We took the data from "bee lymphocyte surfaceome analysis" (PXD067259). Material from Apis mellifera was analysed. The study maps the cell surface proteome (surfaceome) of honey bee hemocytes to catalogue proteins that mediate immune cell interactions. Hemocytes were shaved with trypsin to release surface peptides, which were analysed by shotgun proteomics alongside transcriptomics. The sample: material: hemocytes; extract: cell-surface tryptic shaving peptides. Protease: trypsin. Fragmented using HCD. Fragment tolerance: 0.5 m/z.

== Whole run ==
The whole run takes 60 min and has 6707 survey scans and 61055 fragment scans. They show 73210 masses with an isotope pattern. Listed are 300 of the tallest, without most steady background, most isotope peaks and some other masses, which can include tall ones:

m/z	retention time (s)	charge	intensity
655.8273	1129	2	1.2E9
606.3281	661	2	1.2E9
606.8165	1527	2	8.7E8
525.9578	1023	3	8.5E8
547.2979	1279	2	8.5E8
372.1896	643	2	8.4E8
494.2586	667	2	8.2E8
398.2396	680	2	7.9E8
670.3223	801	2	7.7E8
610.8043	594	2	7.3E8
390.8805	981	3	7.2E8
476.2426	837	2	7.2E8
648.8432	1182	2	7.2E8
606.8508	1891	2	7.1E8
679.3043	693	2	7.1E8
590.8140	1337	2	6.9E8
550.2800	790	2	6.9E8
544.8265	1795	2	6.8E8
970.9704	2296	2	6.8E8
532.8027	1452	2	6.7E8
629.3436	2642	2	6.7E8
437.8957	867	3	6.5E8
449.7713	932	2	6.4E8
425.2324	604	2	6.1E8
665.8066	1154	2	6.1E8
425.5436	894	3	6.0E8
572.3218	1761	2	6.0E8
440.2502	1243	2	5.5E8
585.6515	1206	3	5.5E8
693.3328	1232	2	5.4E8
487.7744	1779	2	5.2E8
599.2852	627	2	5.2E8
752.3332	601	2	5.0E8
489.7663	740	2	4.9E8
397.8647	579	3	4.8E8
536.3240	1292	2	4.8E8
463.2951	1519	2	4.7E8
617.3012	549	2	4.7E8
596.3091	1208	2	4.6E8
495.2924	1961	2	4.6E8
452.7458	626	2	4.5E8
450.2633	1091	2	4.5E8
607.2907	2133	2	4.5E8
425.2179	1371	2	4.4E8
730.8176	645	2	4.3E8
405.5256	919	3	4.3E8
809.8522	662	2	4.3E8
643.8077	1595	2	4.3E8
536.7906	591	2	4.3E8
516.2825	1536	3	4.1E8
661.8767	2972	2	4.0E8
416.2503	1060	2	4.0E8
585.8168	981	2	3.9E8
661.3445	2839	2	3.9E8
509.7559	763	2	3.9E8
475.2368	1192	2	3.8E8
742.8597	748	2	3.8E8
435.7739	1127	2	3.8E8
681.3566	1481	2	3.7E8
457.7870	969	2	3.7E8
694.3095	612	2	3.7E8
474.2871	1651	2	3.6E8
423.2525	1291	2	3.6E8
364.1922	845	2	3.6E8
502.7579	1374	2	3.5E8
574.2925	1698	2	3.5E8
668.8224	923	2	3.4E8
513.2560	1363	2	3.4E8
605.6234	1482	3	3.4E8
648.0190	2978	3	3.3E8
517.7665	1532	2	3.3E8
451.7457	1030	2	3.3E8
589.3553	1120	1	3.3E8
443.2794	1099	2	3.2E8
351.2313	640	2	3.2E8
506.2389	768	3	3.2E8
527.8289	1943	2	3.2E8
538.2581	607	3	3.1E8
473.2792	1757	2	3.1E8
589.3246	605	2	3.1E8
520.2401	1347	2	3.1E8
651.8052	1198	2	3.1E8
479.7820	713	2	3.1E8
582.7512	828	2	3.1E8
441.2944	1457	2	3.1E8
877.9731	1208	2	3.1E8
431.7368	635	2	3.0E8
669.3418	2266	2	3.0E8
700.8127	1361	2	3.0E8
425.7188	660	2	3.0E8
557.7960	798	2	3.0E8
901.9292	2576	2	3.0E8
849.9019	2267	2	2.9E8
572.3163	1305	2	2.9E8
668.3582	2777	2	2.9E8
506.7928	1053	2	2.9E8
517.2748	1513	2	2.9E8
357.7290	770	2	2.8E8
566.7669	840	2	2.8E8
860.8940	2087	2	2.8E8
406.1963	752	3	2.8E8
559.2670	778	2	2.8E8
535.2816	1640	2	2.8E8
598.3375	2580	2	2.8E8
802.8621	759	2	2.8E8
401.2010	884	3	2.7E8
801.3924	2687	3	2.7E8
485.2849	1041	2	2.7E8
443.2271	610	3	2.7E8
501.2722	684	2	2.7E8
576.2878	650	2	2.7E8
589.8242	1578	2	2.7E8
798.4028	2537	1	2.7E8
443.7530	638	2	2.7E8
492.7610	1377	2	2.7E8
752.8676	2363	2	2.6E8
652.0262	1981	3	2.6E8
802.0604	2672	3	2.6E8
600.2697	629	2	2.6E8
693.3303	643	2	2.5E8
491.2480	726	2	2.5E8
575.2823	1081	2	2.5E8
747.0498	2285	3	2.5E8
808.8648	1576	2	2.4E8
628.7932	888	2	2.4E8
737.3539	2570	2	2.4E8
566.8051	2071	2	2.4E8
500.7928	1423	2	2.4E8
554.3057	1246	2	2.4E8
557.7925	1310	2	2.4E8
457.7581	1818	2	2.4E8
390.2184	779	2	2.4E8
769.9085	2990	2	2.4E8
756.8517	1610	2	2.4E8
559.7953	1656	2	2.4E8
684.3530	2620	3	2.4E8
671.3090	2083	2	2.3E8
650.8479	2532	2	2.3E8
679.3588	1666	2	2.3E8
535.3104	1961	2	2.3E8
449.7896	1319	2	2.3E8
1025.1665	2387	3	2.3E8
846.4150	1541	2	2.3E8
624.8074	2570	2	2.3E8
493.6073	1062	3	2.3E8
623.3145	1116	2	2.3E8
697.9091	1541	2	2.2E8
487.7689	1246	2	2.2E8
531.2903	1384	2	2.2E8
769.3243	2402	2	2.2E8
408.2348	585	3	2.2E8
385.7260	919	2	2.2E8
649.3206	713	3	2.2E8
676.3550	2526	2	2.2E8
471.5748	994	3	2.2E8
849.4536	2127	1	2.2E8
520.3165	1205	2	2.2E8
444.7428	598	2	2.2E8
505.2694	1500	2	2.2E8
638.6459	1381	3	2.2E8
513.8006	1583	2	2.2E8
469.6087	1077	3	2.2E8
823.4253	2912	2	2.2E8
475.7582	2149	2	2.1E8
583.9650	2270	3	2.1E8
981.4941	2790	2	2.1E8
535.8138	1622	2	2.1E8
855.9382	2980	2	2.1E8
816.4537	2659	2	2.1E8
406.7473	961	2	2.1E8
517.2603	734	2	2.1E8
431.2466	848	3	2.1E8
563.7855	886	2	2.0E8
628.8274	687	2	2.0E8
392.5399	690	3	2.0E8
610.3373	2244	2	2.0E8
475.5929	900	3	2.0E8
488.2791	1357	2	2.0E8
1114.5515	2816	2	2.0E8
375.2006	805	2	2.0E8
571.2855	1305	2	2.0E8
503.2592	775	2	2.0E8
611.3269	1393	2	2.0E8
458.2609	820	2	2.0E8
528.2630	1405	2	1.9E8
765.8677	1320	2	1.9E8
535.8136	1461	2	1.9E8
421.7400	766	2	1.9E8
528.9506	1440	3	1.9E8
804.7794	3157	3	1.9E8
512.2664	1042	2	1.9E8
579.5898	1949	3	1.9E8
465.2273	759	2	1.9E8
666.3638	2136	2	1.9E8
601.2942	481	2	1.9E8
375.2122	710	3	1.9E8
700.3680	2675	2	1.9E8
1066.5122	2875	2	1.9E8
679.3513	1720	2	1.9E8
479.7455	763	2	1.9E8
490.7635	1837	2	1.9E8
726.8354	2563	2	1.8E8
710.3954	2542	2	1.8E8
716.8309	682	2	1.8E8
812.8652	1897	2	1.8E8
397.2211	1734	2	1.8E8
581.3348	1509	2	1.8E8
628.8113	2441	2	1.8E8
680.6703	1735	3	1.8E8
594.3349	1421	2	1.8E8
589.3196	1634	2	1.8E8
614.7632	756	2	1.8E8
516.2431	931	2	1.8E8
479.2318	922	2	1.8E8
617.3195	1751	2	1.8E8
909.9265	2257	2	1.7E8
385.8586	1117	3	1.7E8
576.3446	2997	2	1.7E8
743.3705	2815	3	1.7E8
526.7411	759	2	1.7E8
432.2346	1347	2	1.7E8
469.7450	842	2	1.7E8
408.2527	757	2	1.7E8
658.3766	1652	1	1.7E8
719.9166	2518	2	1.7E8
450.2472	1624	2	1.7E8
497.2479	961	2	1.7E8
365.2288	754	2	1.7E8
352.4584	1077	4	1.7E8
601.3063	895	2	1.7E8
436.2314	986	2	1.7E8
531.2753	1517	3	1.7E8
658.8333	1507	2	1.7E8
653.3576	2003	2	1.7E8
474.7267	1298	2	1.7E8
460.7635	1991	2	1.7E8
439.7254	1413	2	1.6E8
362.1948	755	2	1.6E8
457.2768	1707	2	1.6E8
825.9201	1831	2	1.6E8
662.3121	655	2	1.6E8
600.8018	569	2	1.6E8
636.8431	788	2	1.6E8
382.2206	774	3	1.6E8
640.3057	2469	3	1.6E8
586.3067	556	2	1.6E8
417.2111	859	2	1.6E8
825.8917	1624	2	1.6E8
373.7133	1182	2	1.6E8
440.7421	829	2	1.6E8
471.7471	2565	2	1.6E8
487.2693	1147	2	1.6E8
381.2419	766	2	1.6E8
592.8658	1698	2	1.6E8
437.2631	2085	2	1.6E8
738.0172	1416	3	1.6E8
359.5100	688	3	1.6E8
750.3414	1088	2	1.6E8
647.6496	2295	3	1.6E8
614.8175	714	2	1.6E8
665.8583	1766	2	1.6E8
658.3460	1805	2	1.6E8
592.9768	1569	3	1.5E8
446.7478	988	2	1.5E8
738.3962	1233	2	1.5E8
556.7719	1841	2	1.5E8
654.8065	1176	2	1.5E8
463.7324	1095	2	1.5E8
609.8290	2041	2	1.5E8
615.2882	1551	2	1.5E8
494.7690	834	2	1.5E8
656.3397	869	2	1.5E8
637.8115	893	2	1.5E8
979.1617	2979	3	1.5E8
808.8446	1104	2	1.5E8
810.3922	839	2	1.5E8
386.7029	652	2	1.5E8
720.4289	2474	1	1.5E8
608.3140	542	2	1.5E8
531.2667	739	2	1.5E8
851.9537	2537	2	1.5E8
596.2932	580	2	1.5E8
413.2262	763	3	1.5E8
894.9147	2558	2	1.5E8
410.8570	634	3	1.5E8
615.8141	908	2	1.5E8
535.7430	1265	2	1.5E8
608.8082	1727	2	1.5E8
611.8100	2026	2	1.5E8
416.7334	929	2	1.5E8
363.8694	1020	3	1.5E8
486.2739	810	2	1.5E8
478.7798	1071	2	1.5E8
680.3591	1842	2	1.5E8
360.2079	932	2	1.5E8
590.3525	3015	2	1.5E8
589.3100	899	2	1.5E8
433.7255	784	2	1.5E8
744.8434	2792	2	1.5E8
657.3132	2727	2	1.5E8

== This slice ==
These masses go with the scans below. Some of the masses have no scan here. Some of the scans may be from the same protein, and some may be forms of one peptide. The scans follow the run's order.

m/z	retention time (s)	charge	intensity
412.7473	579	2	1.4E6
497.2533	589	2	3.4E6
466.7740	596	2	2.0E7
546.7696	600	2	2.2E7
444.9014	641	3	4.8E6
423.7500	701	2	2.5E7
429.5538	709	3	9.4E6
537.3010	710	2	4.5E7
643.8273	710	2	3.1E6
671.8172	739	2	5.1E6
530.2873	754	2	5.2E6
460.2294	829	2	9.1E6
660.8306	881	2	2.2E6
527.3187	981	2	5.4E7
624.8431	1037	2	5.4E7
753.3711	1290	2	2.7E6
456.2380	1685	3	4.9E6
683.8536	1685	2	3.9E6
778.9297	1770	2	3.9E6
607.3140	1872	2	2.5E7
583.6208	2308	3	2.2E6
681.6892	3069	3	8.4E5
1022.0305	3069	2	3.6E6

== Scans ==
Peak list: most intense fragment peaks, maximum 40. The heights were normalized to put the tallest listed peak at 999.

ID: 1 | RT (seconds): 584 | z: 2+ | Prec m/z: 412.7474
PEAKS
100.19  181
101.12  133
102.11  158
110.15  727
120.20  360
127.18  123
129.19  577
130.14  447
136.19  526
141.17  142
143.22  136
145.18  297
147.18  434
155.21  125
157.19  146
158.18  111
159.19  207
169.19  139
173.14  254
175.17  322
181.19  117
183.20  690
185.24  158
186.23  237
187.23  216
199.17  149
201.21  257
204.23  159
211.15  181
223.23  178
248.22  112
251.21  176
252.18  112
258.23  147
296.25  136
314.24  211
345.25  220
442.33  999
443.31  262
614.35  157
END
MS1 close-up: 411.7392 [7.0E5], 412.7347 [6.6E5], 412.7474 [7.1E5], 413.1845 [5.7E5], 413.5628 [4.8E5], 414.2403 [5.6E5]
Best hit: ATPIPPTK
How sure: very strong
Source protein: Nucleolin 1 isoform X1 (LOC725047, A0A7M7G247)
Assigned peaks: y1 (147.18); y2 (248.22); y3 (345.25); y4 (442.33); b2 (173.14); y1-H2O (129.19); b2-H2O (155.21); a2 (145.18); y4+i (443.31)

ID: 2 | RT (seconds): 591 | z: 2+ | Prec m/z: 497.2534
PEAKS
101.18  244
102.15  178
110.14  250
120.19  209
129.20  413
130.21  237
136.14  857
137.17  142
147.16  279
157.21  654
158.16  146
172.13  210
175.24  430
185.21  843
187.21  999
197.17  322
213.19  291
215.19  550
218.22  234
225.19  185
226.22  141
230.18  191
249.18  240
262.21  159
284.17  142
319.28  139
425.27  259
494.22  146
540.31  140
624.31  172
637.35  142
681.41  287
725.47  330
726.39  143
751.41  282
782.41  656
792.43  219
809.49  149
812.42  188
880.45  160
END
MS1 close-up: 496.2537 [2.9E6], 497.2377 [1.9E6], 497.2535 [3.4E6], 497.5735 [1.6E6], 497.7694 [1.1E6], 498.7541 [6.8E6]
Best hit: LANNSFEAK
How sure: very strong
Source protein: Nucleolin 1 isoform X1 (LOC725047, A0A7M7G247)
Assigned peaks: y1 (147.16); y2 (218.22); y4 (494.22); y7 (809.49); y8 (880.45); b2 (185.21); y1-H2O (129.20); y7-NH3 (792.43); a2 (157.21); F immonium (120.19)

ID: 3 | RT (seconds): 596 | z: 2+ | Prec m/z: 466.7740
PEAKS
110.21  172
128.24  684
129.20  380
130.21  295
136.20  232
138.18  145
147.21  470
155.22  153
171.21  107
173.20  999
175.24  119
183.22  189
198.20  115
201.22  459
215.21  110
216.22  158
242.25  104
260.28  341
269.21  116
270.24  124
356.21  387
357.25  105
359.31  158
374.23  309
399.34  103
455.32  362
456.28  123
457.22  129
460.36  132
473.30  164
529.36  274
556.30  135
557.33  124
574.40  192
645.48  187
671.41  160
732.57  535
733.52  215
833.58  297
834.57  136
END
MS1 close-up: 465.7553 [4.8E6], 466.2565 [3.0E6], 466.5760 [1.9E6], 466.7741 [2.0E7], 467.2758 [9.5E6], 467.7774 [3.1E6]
Best hit: VTSANTVIK
How sure: very strong
Source protein: Nucleolin 1 isoform X1 (LOC725047, A0A7M7G247)
Assigned peaks: y1 (147.21); y4 (460.36); y6 (645.48); y7 (732.57); y8 (833.58); b2 (201.22); b5 (473.30); y2-H2O (242.25); b2-H2O (183.22); b3-H2O (270.24); b5-H2O (455.32); a2 (173.20); y2 or a3 (260.28); y3 or b4 (359.31); y5 or b6 (574.40); y7+i (733.52); y8+i (834.57)

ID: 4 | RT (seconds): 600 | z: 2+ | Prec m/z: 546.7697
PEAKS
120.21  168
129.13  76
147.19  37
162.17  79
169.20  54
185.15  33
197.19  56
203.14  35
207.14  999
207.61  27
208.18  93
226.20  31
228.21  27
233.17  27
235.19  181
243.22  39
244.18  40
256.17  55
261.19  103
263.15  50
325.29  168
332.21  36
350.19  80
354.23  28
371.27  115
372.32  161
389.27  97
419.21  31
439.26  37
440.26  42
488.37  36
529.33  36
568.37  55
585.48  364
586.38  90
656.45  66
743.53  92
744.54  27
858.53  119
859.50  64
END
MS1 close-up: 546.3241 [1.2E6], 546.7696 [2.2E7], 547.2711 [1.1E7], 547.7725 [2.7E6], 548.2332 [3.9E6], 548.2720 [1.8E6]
Best hit: SFDSAPVQNK
How sure: very strong
Source protein: Nucleolin 1 isoform X1 (LOC725047, A0A7M7G247)
Assigned peaks: y1 (147.19); y2 (261.19); y3 (389.27); y4 (488.37); y5 (585.48); y6 (656.45); y7 (743.53); y8 (858.53); b2 (235.19); b3 (350.19); y1-H2O (129.13); y2-H2O (243.22); y2-NH3 (244.18); y3-H2O (371.27); y5-NH3 (568.37); b3-H2O (332.21); b4-H2O (419.21); a2 (207.14); y7^2 or y3-NH3 (372.32); F immonium (120.21); y5+i (586.38); y7+i (744.54); y8+i (859.50)

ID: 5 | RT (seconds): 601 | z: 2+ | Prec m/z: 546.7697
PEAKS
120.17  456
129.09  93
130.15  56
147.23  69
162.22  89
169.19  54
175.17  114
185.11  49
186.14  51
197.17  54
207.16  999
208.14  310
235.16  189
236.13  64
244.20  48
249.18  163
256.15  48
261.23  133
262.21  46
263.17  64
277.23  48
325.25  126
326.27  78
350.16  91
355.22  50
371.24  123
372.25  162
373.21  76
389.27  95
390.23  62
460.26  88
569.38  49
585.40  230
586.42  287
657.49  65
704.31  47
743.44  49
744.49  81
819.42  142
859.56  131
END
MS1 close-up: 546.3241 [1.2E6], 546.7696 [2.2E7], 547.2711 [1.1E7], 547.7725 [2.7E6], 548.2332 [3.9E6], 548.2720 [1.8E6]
Same precursor as scan 4 and at about the same time. Recurring here: scan 4's b2, b3, y1, y2, y3, y5 and y7.
Best hit: SFDSAPVQNK
How sure: very strong
Source protein: Nucleolin 1 isoform X1 (LOC725047, A0A7M7G247)
Assigned peaks: y1 (147.23); y2 (261.23); y3 (389.27); y5 (585.40); y7 (743.44); b2 (235.16); b3 (350.16); b7 (704.31); y1-H2O (129.09); y2-NH3 (244.20); y3-H2O (371.24); a2 (207.16); y3-NH3 or y7^2 (372.25); F immonium (120.17)

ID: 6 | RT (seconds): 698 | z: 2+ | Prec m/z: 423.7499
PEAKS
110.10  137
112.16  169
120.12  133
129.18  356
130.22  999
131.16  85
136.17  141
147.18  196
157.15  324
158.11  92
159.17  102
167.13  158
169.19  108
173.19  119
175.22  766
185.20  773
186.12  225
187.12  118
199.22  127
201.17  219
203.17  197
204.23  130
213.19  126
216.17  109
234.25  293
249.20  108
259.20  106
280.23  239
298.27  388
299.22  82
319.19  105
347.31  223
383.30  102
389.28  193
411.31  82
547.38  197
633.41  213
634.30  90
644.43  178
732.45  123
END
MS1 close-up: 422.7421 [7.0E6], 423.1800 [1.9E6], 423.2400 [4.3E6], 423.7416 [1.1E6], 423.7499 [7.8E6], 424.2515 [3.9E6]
Best hit: TTPSIISK
How sure: strong
Source protein: Nucleolin 1 isoform X1 (LOC725047, A0A7M7G247)
Assigned peaks: y1 (147.18); y2 (234.25); y3 (347.31); y5 (547.38); y6 (644.43); b2 (203.17); y1-H2O (129.18); y2-H2O (216.17); b2-H2O (185.20); a2 (175.22)

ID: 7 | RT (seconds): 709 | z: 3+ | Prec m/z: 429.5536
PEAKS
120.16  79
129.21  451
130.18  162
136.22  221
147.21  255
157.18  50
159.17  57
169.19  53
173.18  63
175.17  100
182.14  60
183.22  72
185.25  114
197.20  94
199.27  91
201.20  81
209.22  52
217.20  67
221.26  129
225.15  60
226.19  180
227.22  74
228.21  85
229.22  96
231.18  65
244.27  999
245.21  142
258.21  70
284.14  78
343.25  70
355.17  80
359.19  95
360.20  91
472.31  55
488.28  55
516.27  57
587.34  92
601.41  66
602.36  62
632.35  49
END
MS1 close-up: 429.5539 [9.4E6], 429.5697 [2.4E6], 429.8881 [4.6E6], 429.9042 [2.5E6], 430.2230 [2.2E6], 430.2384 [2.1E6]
Best hit: VKDDEVELDPK
How sure: very strong
Source protein: Nucleolin 1 isoform X1 (LOC725047, A0A7M7G247)
Assigned peaks: y1 (147.21); y2 (244.27); y3 (359.19); y4 (472.31); y5 (601.41); b2 (228.21); b3 (343.25); b5 (587.34); y1-H2O (129.21); y2-H2O (226.19)

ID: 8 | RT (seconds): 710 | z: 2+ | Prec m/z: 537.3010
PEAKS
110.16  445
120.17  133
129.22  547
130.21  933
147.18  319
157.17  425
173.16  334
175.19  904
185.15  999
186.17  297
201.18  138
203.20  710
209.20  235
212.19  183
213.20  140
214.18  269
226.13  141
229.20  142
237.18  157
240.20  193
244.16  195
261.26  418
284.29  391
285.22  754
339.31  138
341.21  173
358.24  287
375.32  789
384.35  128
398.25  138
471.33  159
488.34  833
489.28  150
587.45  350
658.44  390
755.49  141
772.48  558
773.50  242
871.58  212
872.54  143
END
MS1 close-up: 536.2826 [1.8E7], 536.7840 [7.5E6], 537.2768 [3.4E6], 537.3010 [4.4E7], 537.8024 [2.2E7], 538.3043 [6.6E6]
Best hit: TTVNAVINNK
How sure: very strong
Source protein: Nucleolin 1 isoform X1 (LOC725047, A0A7M7G247)
Assigned peaks: y1 (147.18); y2 (261.26); y3 (375.32); y4 (488.34); y5 (587.45); y6 (658.44); y7 (772.48); y8 (871.58); b2 (203.20); y1-H2O (129.22); y1-NH3 (130.21); y2-NH3 (244.16); y3-NH3 (358.24); y4-NH3 (471.33); y7-NH3 (755.49); b2-H2O (185.15); b3-H2O (284.29); b4-H2O (398.25); a2 (175.19); y4+i (489.28); y7+i (773.50); y8+i (872.54)

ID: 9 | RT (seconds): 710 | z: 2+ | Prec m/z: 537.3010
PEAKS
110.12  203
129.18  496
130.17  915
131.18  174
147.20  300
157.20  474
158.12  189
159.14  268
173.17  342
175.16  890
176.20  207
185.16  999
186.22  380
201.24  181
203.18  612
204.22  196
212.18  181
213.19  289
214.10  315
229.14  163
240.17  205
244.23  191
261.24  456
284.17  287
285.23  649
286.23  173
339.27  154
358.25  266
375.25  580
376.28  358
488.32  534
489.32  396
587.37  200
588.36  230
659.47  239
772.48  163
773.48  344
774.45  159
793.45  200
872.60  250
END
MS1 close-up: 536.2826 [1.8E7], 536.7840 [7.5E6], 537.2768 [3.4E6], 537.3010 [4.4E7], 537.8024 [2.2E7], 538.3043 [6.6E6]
Same precursor as scan 8 and at about the same time. Recurring here: scan 8's b2, y1, y2, y3, y4, y5 and y7.
Best hit: TTVNAVINNK
How sure: very strong
Source protein: Nucleolin 1 isoform X1 (LOC725047, A0A7M7G247)
Assigned peaks: y1 (147.20); y2 (261.24); y3 (375.25); y4 (488.32); y5 (587.37); y7 (772.48); b2 (203.18); y1-H2O (129.18); y1-NH3 (130.17); y2-NH3 (244.23); y3-NH3 (358.25); b2-H2O (185.16); b3-H2O (284.17); a2 (175.16)

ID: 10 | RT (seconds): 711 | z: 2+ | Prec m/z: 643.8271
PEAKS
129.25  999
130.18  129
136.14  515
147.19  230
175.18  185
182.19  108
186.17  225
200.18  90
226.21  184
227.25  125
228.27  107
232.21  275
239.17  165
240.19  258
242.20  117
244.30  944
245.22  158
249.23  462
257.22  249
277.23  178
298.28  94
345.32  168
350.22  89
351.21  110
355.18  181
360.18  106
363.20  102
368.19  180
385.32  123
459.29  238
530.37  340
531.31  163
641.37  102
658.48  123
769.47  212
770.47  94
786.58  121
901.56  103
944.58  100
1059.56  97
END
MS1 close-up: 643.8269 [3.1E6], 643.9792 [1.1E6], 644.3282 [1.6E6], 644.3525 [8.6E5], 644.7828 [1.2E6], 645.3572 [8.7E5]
Best hit: VKDDEVELDPK
How sure: very strong
Source protein: Nucleolin 1 isoform X1 (LOC725047, A0A7M7G247)
Assigned peaks: y1 (147.19); y2 (244.30); y8 (944.58); y9 (1059.56); y9^2 (530.37); y1-H2O (129.25); y2-H2O (226.21); a2 (200.18)

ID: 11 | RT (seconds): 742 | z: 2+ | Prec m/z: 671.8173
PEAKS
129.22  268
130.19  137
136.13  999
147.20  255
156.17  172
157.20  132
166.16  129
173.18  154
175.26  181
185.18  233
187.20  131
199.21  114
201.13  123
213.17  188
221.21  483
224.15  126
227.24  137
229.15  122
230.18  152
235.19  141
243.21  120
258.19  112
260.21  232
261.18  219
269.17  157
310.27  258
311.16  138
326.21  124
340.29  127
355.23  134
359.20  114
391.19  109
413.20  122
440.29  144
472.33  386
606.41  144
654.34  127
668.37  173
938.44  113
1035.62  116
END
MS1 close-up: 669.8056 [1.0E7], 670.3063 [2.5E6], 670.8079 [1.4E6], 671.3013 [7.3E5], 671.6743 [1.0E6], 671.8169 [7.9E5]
Best hit: YGSPGNVTQEYK
How sure: very strong
Source protein: Importin-7 (LOC551725, A0A7M7L3C6)
Assigned peaks: y1 (147.20); y2 (310.27); y5 (668.37); y8 (938.44); y9 (1035.62); b2 (221.21); y1-H2O (129.22)

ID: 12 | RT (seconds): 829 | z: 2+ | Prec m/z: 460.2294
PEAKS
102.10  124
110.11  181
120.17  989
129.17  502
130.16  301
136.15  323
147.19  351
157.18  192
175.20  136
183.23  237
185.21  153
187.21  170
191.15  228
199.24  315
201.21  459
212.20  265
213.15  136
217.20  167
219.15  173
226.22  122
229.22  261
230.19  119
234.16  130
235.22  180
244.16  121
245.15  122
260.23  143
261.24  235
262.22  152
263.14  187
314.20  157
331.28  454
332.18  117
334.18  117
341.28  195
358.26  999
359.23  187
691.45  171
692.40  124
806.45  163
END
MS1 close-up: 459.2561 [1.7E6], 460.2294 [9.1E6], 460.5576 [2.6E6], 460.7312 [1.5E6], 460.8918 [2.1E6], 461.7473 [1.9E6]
Best hit: IDFADPNK
How sure: very strong
Source protein: Guanine nucleotide-binding protein G(I) subunit alpha (411704, A0A7M7TFD6)
Assigned peaks: y1 (147.19); y2 (261.24); y3 (358.26); y6 (691.45); y7 (806.45); b2 (229.22); y1-H2O (129.17); y2-NH3 (244.16); y3-NH3 (341.28); a2 (201.21); F immonium (120.17); y3+i (359.23)

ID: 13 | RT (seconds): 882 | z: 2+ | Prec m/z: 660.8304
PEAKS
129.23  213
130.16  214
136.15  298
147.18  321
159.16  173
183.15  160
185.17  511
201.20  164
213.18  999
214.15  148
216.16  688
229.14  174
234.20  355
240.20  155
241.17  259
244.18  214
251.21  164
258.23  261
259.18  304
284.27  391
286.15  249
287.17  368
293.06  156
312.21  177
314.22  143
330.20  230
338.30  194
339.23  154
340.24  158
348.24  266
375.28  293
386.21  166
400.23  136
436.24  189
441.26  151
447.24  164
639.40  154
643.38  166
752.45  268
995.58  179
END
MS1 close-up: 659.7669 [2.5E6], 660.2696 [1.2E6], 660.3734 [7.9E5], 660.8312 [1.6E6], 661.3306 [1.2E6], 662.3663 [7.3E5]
Best hit: (-17.03)-QAEEQLNQIHK
How sure: strong
Source protein: Importin-7 (LOC551725, A0A7M7L3C6)
Assigned peaks: y1 (147.18); y5 (639.40); y6 (752.45); b2 (183.15); b3 (312.21); b4 (441.26); y1-H2O (129.23); y1-NH3 (130.16); y2 or a3 (284.27)

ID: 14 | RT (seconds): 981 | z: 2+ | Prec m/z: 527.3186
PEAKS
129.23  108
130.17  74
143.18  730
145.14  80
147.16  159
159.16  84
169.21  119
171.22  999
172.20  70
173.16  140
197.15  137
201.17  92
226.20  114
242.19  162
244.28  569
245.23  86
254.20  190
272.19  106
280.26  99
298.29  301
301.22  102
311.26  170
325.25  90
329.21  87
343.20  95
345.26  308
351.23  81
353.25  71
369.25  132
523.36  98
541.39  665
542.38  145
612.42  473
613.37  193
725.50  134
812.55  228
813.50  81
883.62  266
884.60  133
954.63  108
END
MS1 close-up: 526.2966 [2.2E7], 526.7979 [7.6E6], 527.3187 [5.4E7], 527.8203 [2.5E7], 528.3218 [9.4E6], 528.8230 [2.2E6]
Best hit: VAASIAPVTPK
How sure: very strong
Source protein: Nucleolin 1 isoform X1 (LOC725047, A0A7M7G247)
Assigned peaks: y1 (147.16); y2 (244.28); y3 (345.26); y5 (541.39); y6 (612.42); y7 (725.50); y8 (812.55); y9 (883.62); y10 (954.63); b2 (171.22); b3 (242.19); b4 (329.21); y1-H2O (129.23); y2-H2O (226.20); y5-H2O (523.36); b4-H2O (311.26); a2 (143.18); a4 (301.22); y5+i (542.38); y6+i (613.37); y8+i (813.50); y9+i (884.60)

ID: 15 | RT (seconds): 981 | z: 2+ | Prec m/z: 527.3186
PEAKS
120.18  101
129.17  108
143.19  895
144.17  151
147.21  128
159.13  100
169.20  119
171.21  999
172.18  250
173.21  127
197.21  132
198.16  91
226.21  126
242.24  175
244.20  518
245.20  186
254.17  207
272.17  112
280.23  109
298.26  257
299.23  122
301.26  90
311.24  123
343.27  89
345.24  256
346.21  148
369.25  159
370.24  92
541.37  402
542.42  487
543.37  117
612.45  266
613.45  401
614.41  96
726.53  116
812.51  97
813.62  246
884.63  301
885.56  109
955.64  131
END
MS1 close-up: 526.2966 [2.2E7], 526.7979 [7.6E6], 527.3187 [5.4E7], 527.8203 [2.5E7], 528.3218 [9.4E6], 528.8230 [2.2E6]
Same precursor as scan 14 and at about the same time. The peaks in common include scan 14's b2, b3, y1, y2, y3, y5, y6 and y8.
Best hit: VAASIAPVTPK
How sure: very strong
Source protein: Nucleolin 1 isoform X1 (LOC725047, A0A7M7G247)
Assigned peaks: y1 (147.21); y2 (244.20); y3 (345.24); y5 (541.37); y6 (612.45); y8 (812.51); b2 (171.21); b3 (242.24); y1-H2O (129.17); y2-H2O (226.21); b4-H2O (311.24); a2 (143.19); a4 (301.26)

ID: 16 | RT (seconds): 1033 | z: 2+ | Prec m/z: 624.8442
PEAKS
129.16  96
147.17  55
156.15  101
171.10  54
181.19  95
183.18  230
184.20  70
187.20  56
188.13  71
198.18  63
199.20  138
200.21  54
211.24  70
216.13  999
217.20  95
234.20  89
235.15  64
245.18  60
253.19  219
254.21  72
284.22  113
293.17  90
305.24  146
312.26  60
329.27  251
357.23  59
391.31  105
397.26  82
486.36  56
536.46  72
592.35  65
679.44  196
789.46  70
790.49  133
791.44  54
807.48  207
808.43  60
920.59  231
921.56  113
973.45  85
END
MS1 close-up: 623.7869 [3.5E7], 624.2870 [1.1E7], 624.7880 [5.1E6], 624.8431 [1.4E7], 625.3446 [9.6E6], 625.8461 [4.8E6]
Best hit: TNILQSTSVASK
How sure: very strong
Source protein: Nucleolin 1 isoform X1 (LOC725047, A0A7M7G247)
Assigned peaks: y1 (147.17); y2 (234.20); y3 (305.24); y6 (592.35); y7 (679.44); y8 (807.48); y9 (920.59); b2 (216.13); b3 (329.27); y1-H2O (129.16); y8-H2O (789.46); y8-NH3 (790.49); b2-H2O (198.18); b2-NH3 (199.20); b3-NH3 (312.26); a2 (188.13); y8-NH3+i (791.44); y8+i (808.43); y9+i (921.56)

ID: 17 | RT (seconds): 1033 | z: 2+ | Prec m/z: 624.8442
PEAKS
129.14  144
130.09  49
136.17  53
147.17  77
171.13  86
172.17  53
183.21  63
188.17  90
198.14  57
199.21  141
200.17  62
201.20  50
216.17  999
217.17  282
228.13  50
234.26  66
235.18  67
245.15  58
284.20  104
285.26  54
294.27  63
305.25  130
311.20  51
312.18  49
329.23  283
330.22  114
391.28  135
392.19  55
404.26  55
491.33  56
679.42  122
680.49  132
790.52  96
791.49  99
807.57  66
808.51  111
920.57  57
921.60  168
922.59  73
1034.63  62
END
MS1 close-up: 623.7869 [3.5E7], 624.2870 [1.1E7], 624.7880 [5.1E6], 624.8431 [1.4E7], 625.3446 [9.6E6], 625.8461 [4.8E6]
The same precursor as scan 16 and at about the same time. Shared peaks include that scan's b2, b3, y1, y2, y3, y7, y8 and y9.
Best hit: TNILQSTSVASK
How sure: very strong
Source protein: Nucleolin 1 isoform X1 (LOC725047, A0A7M7G247)
Assigned peaks: y1 (147.17); y2 (234.26); y3 (305.25); y4 (404.26); y5 (491.33); y7 (679.42); y8 (807.57); y9 (920.57); b2 (216.17); b3 (329.23); y1-H2O (129.14); y8-NH3 (790.52); b2-H2O (198.14); b2-NH3 (199.21); b3-H2O (311.20); a2 (188.17)

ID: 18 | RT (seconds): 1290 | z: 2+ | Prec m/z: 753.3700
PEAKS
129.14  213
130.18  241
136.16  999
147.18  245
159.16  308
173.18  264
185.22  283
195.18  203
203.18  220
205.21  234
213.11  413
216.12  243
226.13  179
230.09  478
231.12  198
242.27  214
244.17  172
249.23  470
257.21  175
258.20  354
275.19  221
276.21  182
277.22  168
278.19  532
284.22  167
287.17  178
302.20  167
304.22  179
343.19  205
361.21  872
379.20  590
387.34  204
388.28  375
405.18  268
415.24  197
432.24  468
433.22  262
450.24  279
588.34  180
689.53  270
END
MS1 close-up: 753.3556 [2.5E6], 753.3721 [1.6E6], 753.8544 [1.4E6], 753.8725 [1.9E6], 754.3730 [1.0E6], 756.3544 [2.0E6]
Best hit: ETENDDLTTVIQK
How sure: very strong
Source protein: Importin-7 (LOC551725, A0A7M7L3C6)
Assigned peaks: y1 (147.18); y2 (275.19); y3 (388.28); y5 (588.34); y6 (689.53); y1-H2O (129.14); y1-NH3 (130.18); y2-H2O (257.21); b2-H2O (213.11); a2 (203.18)

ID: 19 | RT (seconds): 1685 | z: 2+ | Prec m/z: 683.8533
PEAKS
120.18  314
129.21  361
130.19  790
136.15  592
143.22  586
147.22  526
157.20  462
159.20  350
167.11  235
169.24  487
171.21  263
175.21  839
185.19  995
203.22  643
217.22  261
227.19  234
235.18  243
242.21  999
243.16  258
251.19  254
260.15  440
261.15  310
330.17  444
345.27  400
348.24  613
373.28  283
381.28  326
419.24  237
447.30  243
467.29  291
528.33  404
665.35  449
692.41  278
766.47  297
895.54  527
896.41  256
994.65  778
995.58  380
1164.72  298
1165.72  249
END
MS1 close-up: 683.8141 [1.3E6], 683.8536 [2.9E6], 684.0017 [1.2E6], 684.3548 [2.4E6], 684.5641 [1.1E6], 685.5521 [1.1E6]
Best hit: TTGIVETHFSFK
How sure: very strong
Source protein: Guanine nucleotide-binding protein G(I) subunit alpha (411704, A0A7M7TFD6)
Assigned peaks: y1 (147.22); y3 (381.28); y4 (528.33); y5 (665.35); y6 (766.47); y7 (895.54); y8 (994.65); y10 (1164.72); b2 (203.22); b3 (260.15); b4 (373.28); y1-H2O (129.21); y1-NH3 (130.19); b2-H2O (185.19); b3-H2O (242.21); a2 (175.21); a4 (345.27); F immonium (120.18); y7+i (896.41); y8+i (995.58); y10+i (1165.72)

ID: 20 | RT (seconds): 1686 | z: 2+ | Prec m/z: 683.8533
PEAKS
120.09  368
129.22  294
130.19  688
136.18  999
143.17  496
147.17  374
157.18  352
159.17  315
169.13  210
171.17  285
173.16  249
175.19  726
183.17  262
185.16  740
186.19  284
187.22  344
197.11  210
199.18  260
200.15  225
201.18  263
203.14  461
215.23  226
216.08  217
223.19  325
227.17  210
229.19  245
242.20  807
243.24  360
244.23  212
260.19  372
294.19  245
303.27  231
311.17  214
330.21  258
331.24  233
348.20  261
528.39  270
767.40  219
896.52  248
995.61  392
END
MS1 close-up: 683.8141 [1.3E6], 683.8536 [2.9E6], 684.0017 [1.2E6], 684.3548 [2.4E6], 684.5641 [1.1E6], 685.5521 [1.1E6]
Same precursor as scan 19 and at about the same time. Shared peaks include scan 19's b2, b3, y1 and y4.
Best hit: TTGIVETHFSFK
How sure: strong
Source protein: Guanine nucleotide-binding protein G(I) subunit alpha (411704, A0A7M7TFD6)
Assigned peaks: y1 (147.17); y2 (294.19); y4 (528.39); b2 (203.14); b3 (260.19); y1-H2O (129.22); b2-H2O (185.16); b3-H2O (242.20); a2 (175.19); F immonium (120.09)

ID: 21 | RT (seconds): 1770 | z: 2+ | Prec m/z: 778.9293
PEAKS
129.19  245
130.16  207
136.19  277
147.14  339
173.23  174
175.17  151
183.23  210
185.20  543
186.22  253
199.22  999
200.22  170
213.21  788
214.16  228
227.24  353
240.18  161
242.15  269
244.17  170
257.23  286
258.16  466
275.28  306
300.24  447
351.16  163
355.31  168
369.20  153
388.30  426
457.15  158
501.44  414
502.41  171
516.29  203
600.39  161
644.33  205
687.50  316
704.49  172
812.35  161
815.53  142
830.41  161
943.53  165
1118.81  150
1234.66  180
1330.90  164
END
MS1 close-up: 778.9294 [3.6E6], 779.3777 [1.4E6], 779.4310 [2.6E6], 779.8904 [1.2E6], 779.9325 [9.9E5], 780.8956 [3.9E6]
Best hit: LLPDSSEQSVLLQK
How sure: very strong
Source protein: Importin-7 (LOC551725, A0A7M7L3C6)
Assigned peaks: y1 (147.14); y2 (275.28); y3 (388.30); y4 (501.44); y5 (600.39); y6 (687.50); y7 (815.53); y9^2 (516.29); y10 (1118.81); y12 (1330.90); b2 (227.24); y1-H2O (129.19); y2-H2O (257.23); y2-NH3 (258.16); a2 (199.22); y4+i (502.41)

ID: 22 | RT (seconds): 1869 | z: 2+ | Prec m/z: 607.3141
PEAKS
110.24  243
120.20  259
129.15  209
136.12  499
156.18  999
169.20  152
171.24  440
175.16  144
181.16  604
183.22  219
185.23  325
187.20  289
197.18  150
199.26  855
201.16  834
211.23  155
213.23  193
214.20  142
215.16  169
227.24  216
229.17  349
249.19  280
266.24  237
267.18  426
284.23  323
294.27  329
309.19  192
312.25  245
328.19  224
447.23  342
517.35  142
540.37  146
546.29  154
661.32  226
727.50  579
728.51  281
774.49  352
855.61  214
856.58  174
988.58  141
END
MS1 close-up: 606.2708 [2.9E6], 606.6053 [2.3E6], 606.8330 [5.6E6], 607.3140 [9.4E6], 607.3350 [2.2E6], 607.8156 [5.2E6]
Best hit: GAPTILDVYQH
How sure: very strong
Source protein: Nucleolin 1 isoform X1 (LOC725047, A0A7M7G247)
Assigned peaks: y1 (156.18); y2 (284.23); y3 (447.23); y4 (546.29); y5 (661.32); y6 (774.49); y8 (988.58); b2 (129.15); y2-H2O (266.24); y2-NH3 (267.18); b4-H2O (309.19); H immonium (110.24); Y immonium (136.12)

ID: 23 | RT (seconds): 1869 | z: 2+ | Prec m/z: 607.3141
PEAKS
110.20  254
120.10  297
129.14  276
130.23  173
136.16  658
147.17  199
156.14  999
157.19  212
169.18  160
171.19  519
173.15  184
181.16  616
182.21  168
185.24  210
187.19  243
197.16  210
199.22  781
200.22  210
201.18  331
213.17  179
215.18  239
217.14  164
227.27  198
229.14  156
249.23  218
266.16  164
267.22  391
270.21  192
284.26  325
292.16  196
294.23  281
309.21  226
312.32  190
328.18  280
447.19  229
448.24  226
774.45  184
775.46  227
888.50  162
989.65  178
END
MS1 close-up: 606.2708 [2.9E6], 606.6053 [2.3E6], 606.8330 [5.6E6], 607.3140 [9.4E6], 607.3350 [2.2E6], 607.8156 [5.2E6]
The same precursor as scan 22 and at about the same time. The peaks in common include scan 22's b2, y1, y2, y3 and y6.
Best hit: GAPTILDVYQH
How sure: very strong
Source protein: Nucleolin 1 isoform X1 (LOC725047, A0A7M7G247)
Assigned peaks: y1 (156.14); y2 (284.26); y3 (447.19); y6 (774.45); b2 (129.14); y2-H2O (266.16); y2-NH3 (267.22); b4-H2O (309.21); H immonium (110.20); Y immonium (136.16)

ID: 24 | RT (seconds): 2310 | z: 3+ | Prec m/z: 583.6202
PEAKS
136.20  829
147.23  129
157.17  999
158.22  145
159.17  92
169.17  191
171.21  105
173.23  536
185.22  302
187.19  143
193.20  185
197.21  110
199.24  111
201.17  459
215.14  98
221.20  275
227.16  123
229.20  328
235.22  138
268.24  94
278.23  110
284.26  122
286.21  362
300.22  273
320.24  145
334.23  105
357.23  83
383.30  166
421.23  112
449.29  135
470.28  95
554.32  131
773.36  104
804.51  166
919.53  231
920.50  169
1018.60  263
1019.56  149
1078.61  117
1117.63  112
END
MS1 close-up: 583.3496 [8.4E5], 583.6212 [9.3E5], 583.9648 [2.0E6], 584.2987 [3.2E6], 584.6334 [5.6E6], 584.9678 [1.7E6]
Best hit: VGEEDIIYAVDFNHK
How sure: very weak
Source protein: Cleavage and polyadenylation specificity factor subunit 2 (411465, A0A7M7GMR3), if the peptide is right
Assigned peaks: y1 (147.23); y2 (284.26); b2 (157.17); b3 (286.21); b8 (919.53); b3-H2O (268.24); Y immonium (136.20); b8+i (920.50)

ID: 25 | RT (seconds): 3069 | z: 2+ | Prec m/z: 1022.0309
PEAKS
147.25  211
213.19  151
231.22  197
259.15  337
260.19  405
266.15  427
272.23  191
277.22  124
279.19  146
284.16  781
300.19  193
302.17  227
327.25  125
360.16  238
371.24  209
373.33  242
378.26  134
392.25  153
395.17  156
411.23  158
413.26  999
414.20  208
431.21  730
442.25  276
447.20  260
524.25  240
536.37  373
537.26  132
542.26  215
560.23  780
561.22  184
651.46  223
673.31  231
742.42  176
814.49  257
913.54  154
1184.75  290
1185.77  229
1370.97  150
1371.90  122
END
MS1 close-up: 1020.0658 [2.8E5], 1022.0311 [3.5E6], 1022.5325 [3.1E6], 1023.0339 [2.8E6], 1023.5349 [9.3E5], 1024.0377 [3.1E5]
Best hit: (+42.01)-ASTEELSVSALVYDYLLK
How sure: very strong
Source protein: Nucleolin 1 isoform X1 (LOC725047, A0A7M7G247)
Assigned peaks: y1 (147.25); y2 (260.19); y3 (373.33); y4 (536.37); y5 (651.46); y6 (814.49); y7 (913.54); y10 (1184.75); y12 (1370.97); b3 (302.17); b4 (431.21); b5 (560.23); b6 (673.31); b3-H2O (284.16); b4-H2O (413.26); b5-H2O (542.26); b7-H2O or y13^2 (742.42); b4-H2O+i (414.20); y4+i (537.26); b5+i (561.22); y10+i (1185.77); y12+i (1371.90)

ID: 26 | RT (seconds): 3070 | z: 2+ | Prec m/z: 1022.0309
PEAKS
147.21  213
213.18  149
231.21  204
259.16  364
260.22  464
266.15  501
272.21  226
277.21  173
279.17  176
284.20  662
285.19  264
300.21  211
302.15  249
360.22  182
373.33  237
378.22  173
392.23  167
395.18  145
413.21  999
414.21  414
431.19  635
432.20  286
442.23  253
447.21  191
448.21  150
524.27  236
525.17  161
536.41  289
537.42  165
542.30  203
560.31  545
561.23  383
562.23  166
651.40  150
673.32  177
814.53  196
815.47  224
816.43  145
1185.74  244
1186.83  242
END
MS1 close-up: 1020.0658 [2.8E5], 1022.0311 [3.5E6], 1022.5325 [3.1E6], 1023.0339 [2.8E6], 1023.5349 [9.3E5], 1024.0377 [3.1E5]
The same precursor as scan 25 and at about the same time. Shared peaks include scan 25's b5, b6, y1, y2, y3, y4, y5 and y6.
Best hit: (+42.01)-ASTEELSVSALVYDYLLK
How sure: very strong
Source protein: Nucleolin 1 isoform X1 (LOC725047, A0A7M7G247)
Assigned peaks: y1 (147.21); y2 (260.22); y3 (373.33); y4 (536.41); y5 (651.40); y6 (814.53); b3 (302.15); b4 (431.19); b5 (560.31); b6 (673.32); b3-H2O (284.20); b4-H2O (413.21); b5-H2O (542.30)

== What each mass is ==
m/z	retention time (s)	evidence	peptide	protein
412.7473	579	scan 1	ATPIPPTK	Nucleolin 1 isoform X1 (A0A7M7G247)
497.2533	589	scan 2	LANNSFEAK	Nucleolin 1 isoform X1 (A0A7M7G247)
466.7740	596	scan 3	VTSANTVIK	Nucleolin 1 isoform X1 (A0A7M7G247)
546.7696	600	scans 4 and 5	SFDSAPVQNK	Nucleolin 1 isoform X1 (A0A7M7G247)
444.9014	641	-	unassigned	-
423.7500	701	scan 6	TTPSIISK	Nucleolin 1 isoform X1 (A0A7M7G247)
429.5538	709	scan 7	VKDDEVELDPK	Nucleolin 1 isoform X1 (A0A7M7G247)
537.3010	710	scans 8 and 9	TTVNAVINNK	Nucleolin 1 isoform X1 (A0A7M7G247)
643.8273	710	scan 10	VKDDEVELDPK	Nucleolin 1 isoform X1 (A0A7M7G247)
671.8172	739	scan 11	YGSPGNVTQEYK	Importin-7 (A0A7M7L3C6)
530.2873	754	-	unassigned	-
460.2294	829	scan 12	IDFADPNK	Guanine nucleotide-binding protein G(I) subunit alpha (A0A7M7TFD6)
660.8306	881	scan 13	(-17.03)-QAEEQLNQIHK	Importin-7 (A0A7M7L3C6)
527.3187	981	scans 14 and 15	VAASIAPVTPK	Nucleolin 1 isoform X1 (A0A7M7G247)
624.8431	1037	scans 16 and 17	TNILQSTSVASK	Nucleolin 1 isoform X1 (A0A7M7G247)
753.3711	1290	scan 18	ETENDDLTTVIQK	Importin-7 (A0A7M7L3C6)
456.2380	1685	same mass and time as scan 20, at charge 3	TTGIVETHFSFK	Guanine nucleotide-binding protein G(I) subunit alpha (A0A7M7TFD6)
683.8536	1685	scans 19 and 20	TTGIVETHFSFK	Guanine nucleotide-binding protein G(I) subunit alpha (A0A7M7TFD6)
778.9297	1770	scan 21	LLPDSSEQSVLLQK	Importin-7 (A0A7M7L3C6)
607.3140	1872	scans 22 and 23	GAPTILDVYQH	Nucleolin 1 isoform X1 (A0A7M7G247)
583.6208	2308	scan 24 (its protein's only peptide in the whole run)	VGEEDIIYAVDFNHK (only a guess)	Cleavage and polyadenylation specificity factor subunit 2 (A0A7M7GMR3), if the peptide is right (rests on one peptide)
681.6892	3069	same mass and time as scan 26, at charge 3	(+42.01)-ASTEELSVSALVYDYLLK	Nucleolin 1 isoform X1 (A0A7M7G247)
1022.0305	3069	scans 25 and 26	(+42.01)-ASTEELSVSALVYDYLLK	Nucleolin 1 isoform X1 (A0A7M7G247)

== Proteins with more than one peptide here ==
- Scans 1, 2, 3, 4, 5, 6, 7, 8, 9, 10, 14, 15, 16, 17, 22, 23, 25 and 26: 11 peptides of Nucleolin 1 isoform X1 (LOC725047, A0A7M7G247). These scans cover residues 2-19, 40-50, 91-100, 231-238, 300-307, 361-372, 430-440, 471-479, 638-657 and 770-779 of its 785 residues.
- Scans 11, 13, 18 and 21: 4 peptides of Importin-7 (LOC551725, A0A7M7L3C6). These scans cover residues 21-31, 186-199, 275-286 and 552-564 of its 1057 residues.
- Scans 12, 19 and 20: 2 peptides of Guanine nucleotide-binding protein G(I) subunit alpha (411704, A0A7M7TFD6). These scans cover residues 94-101 and 182-193 of its 356 residues.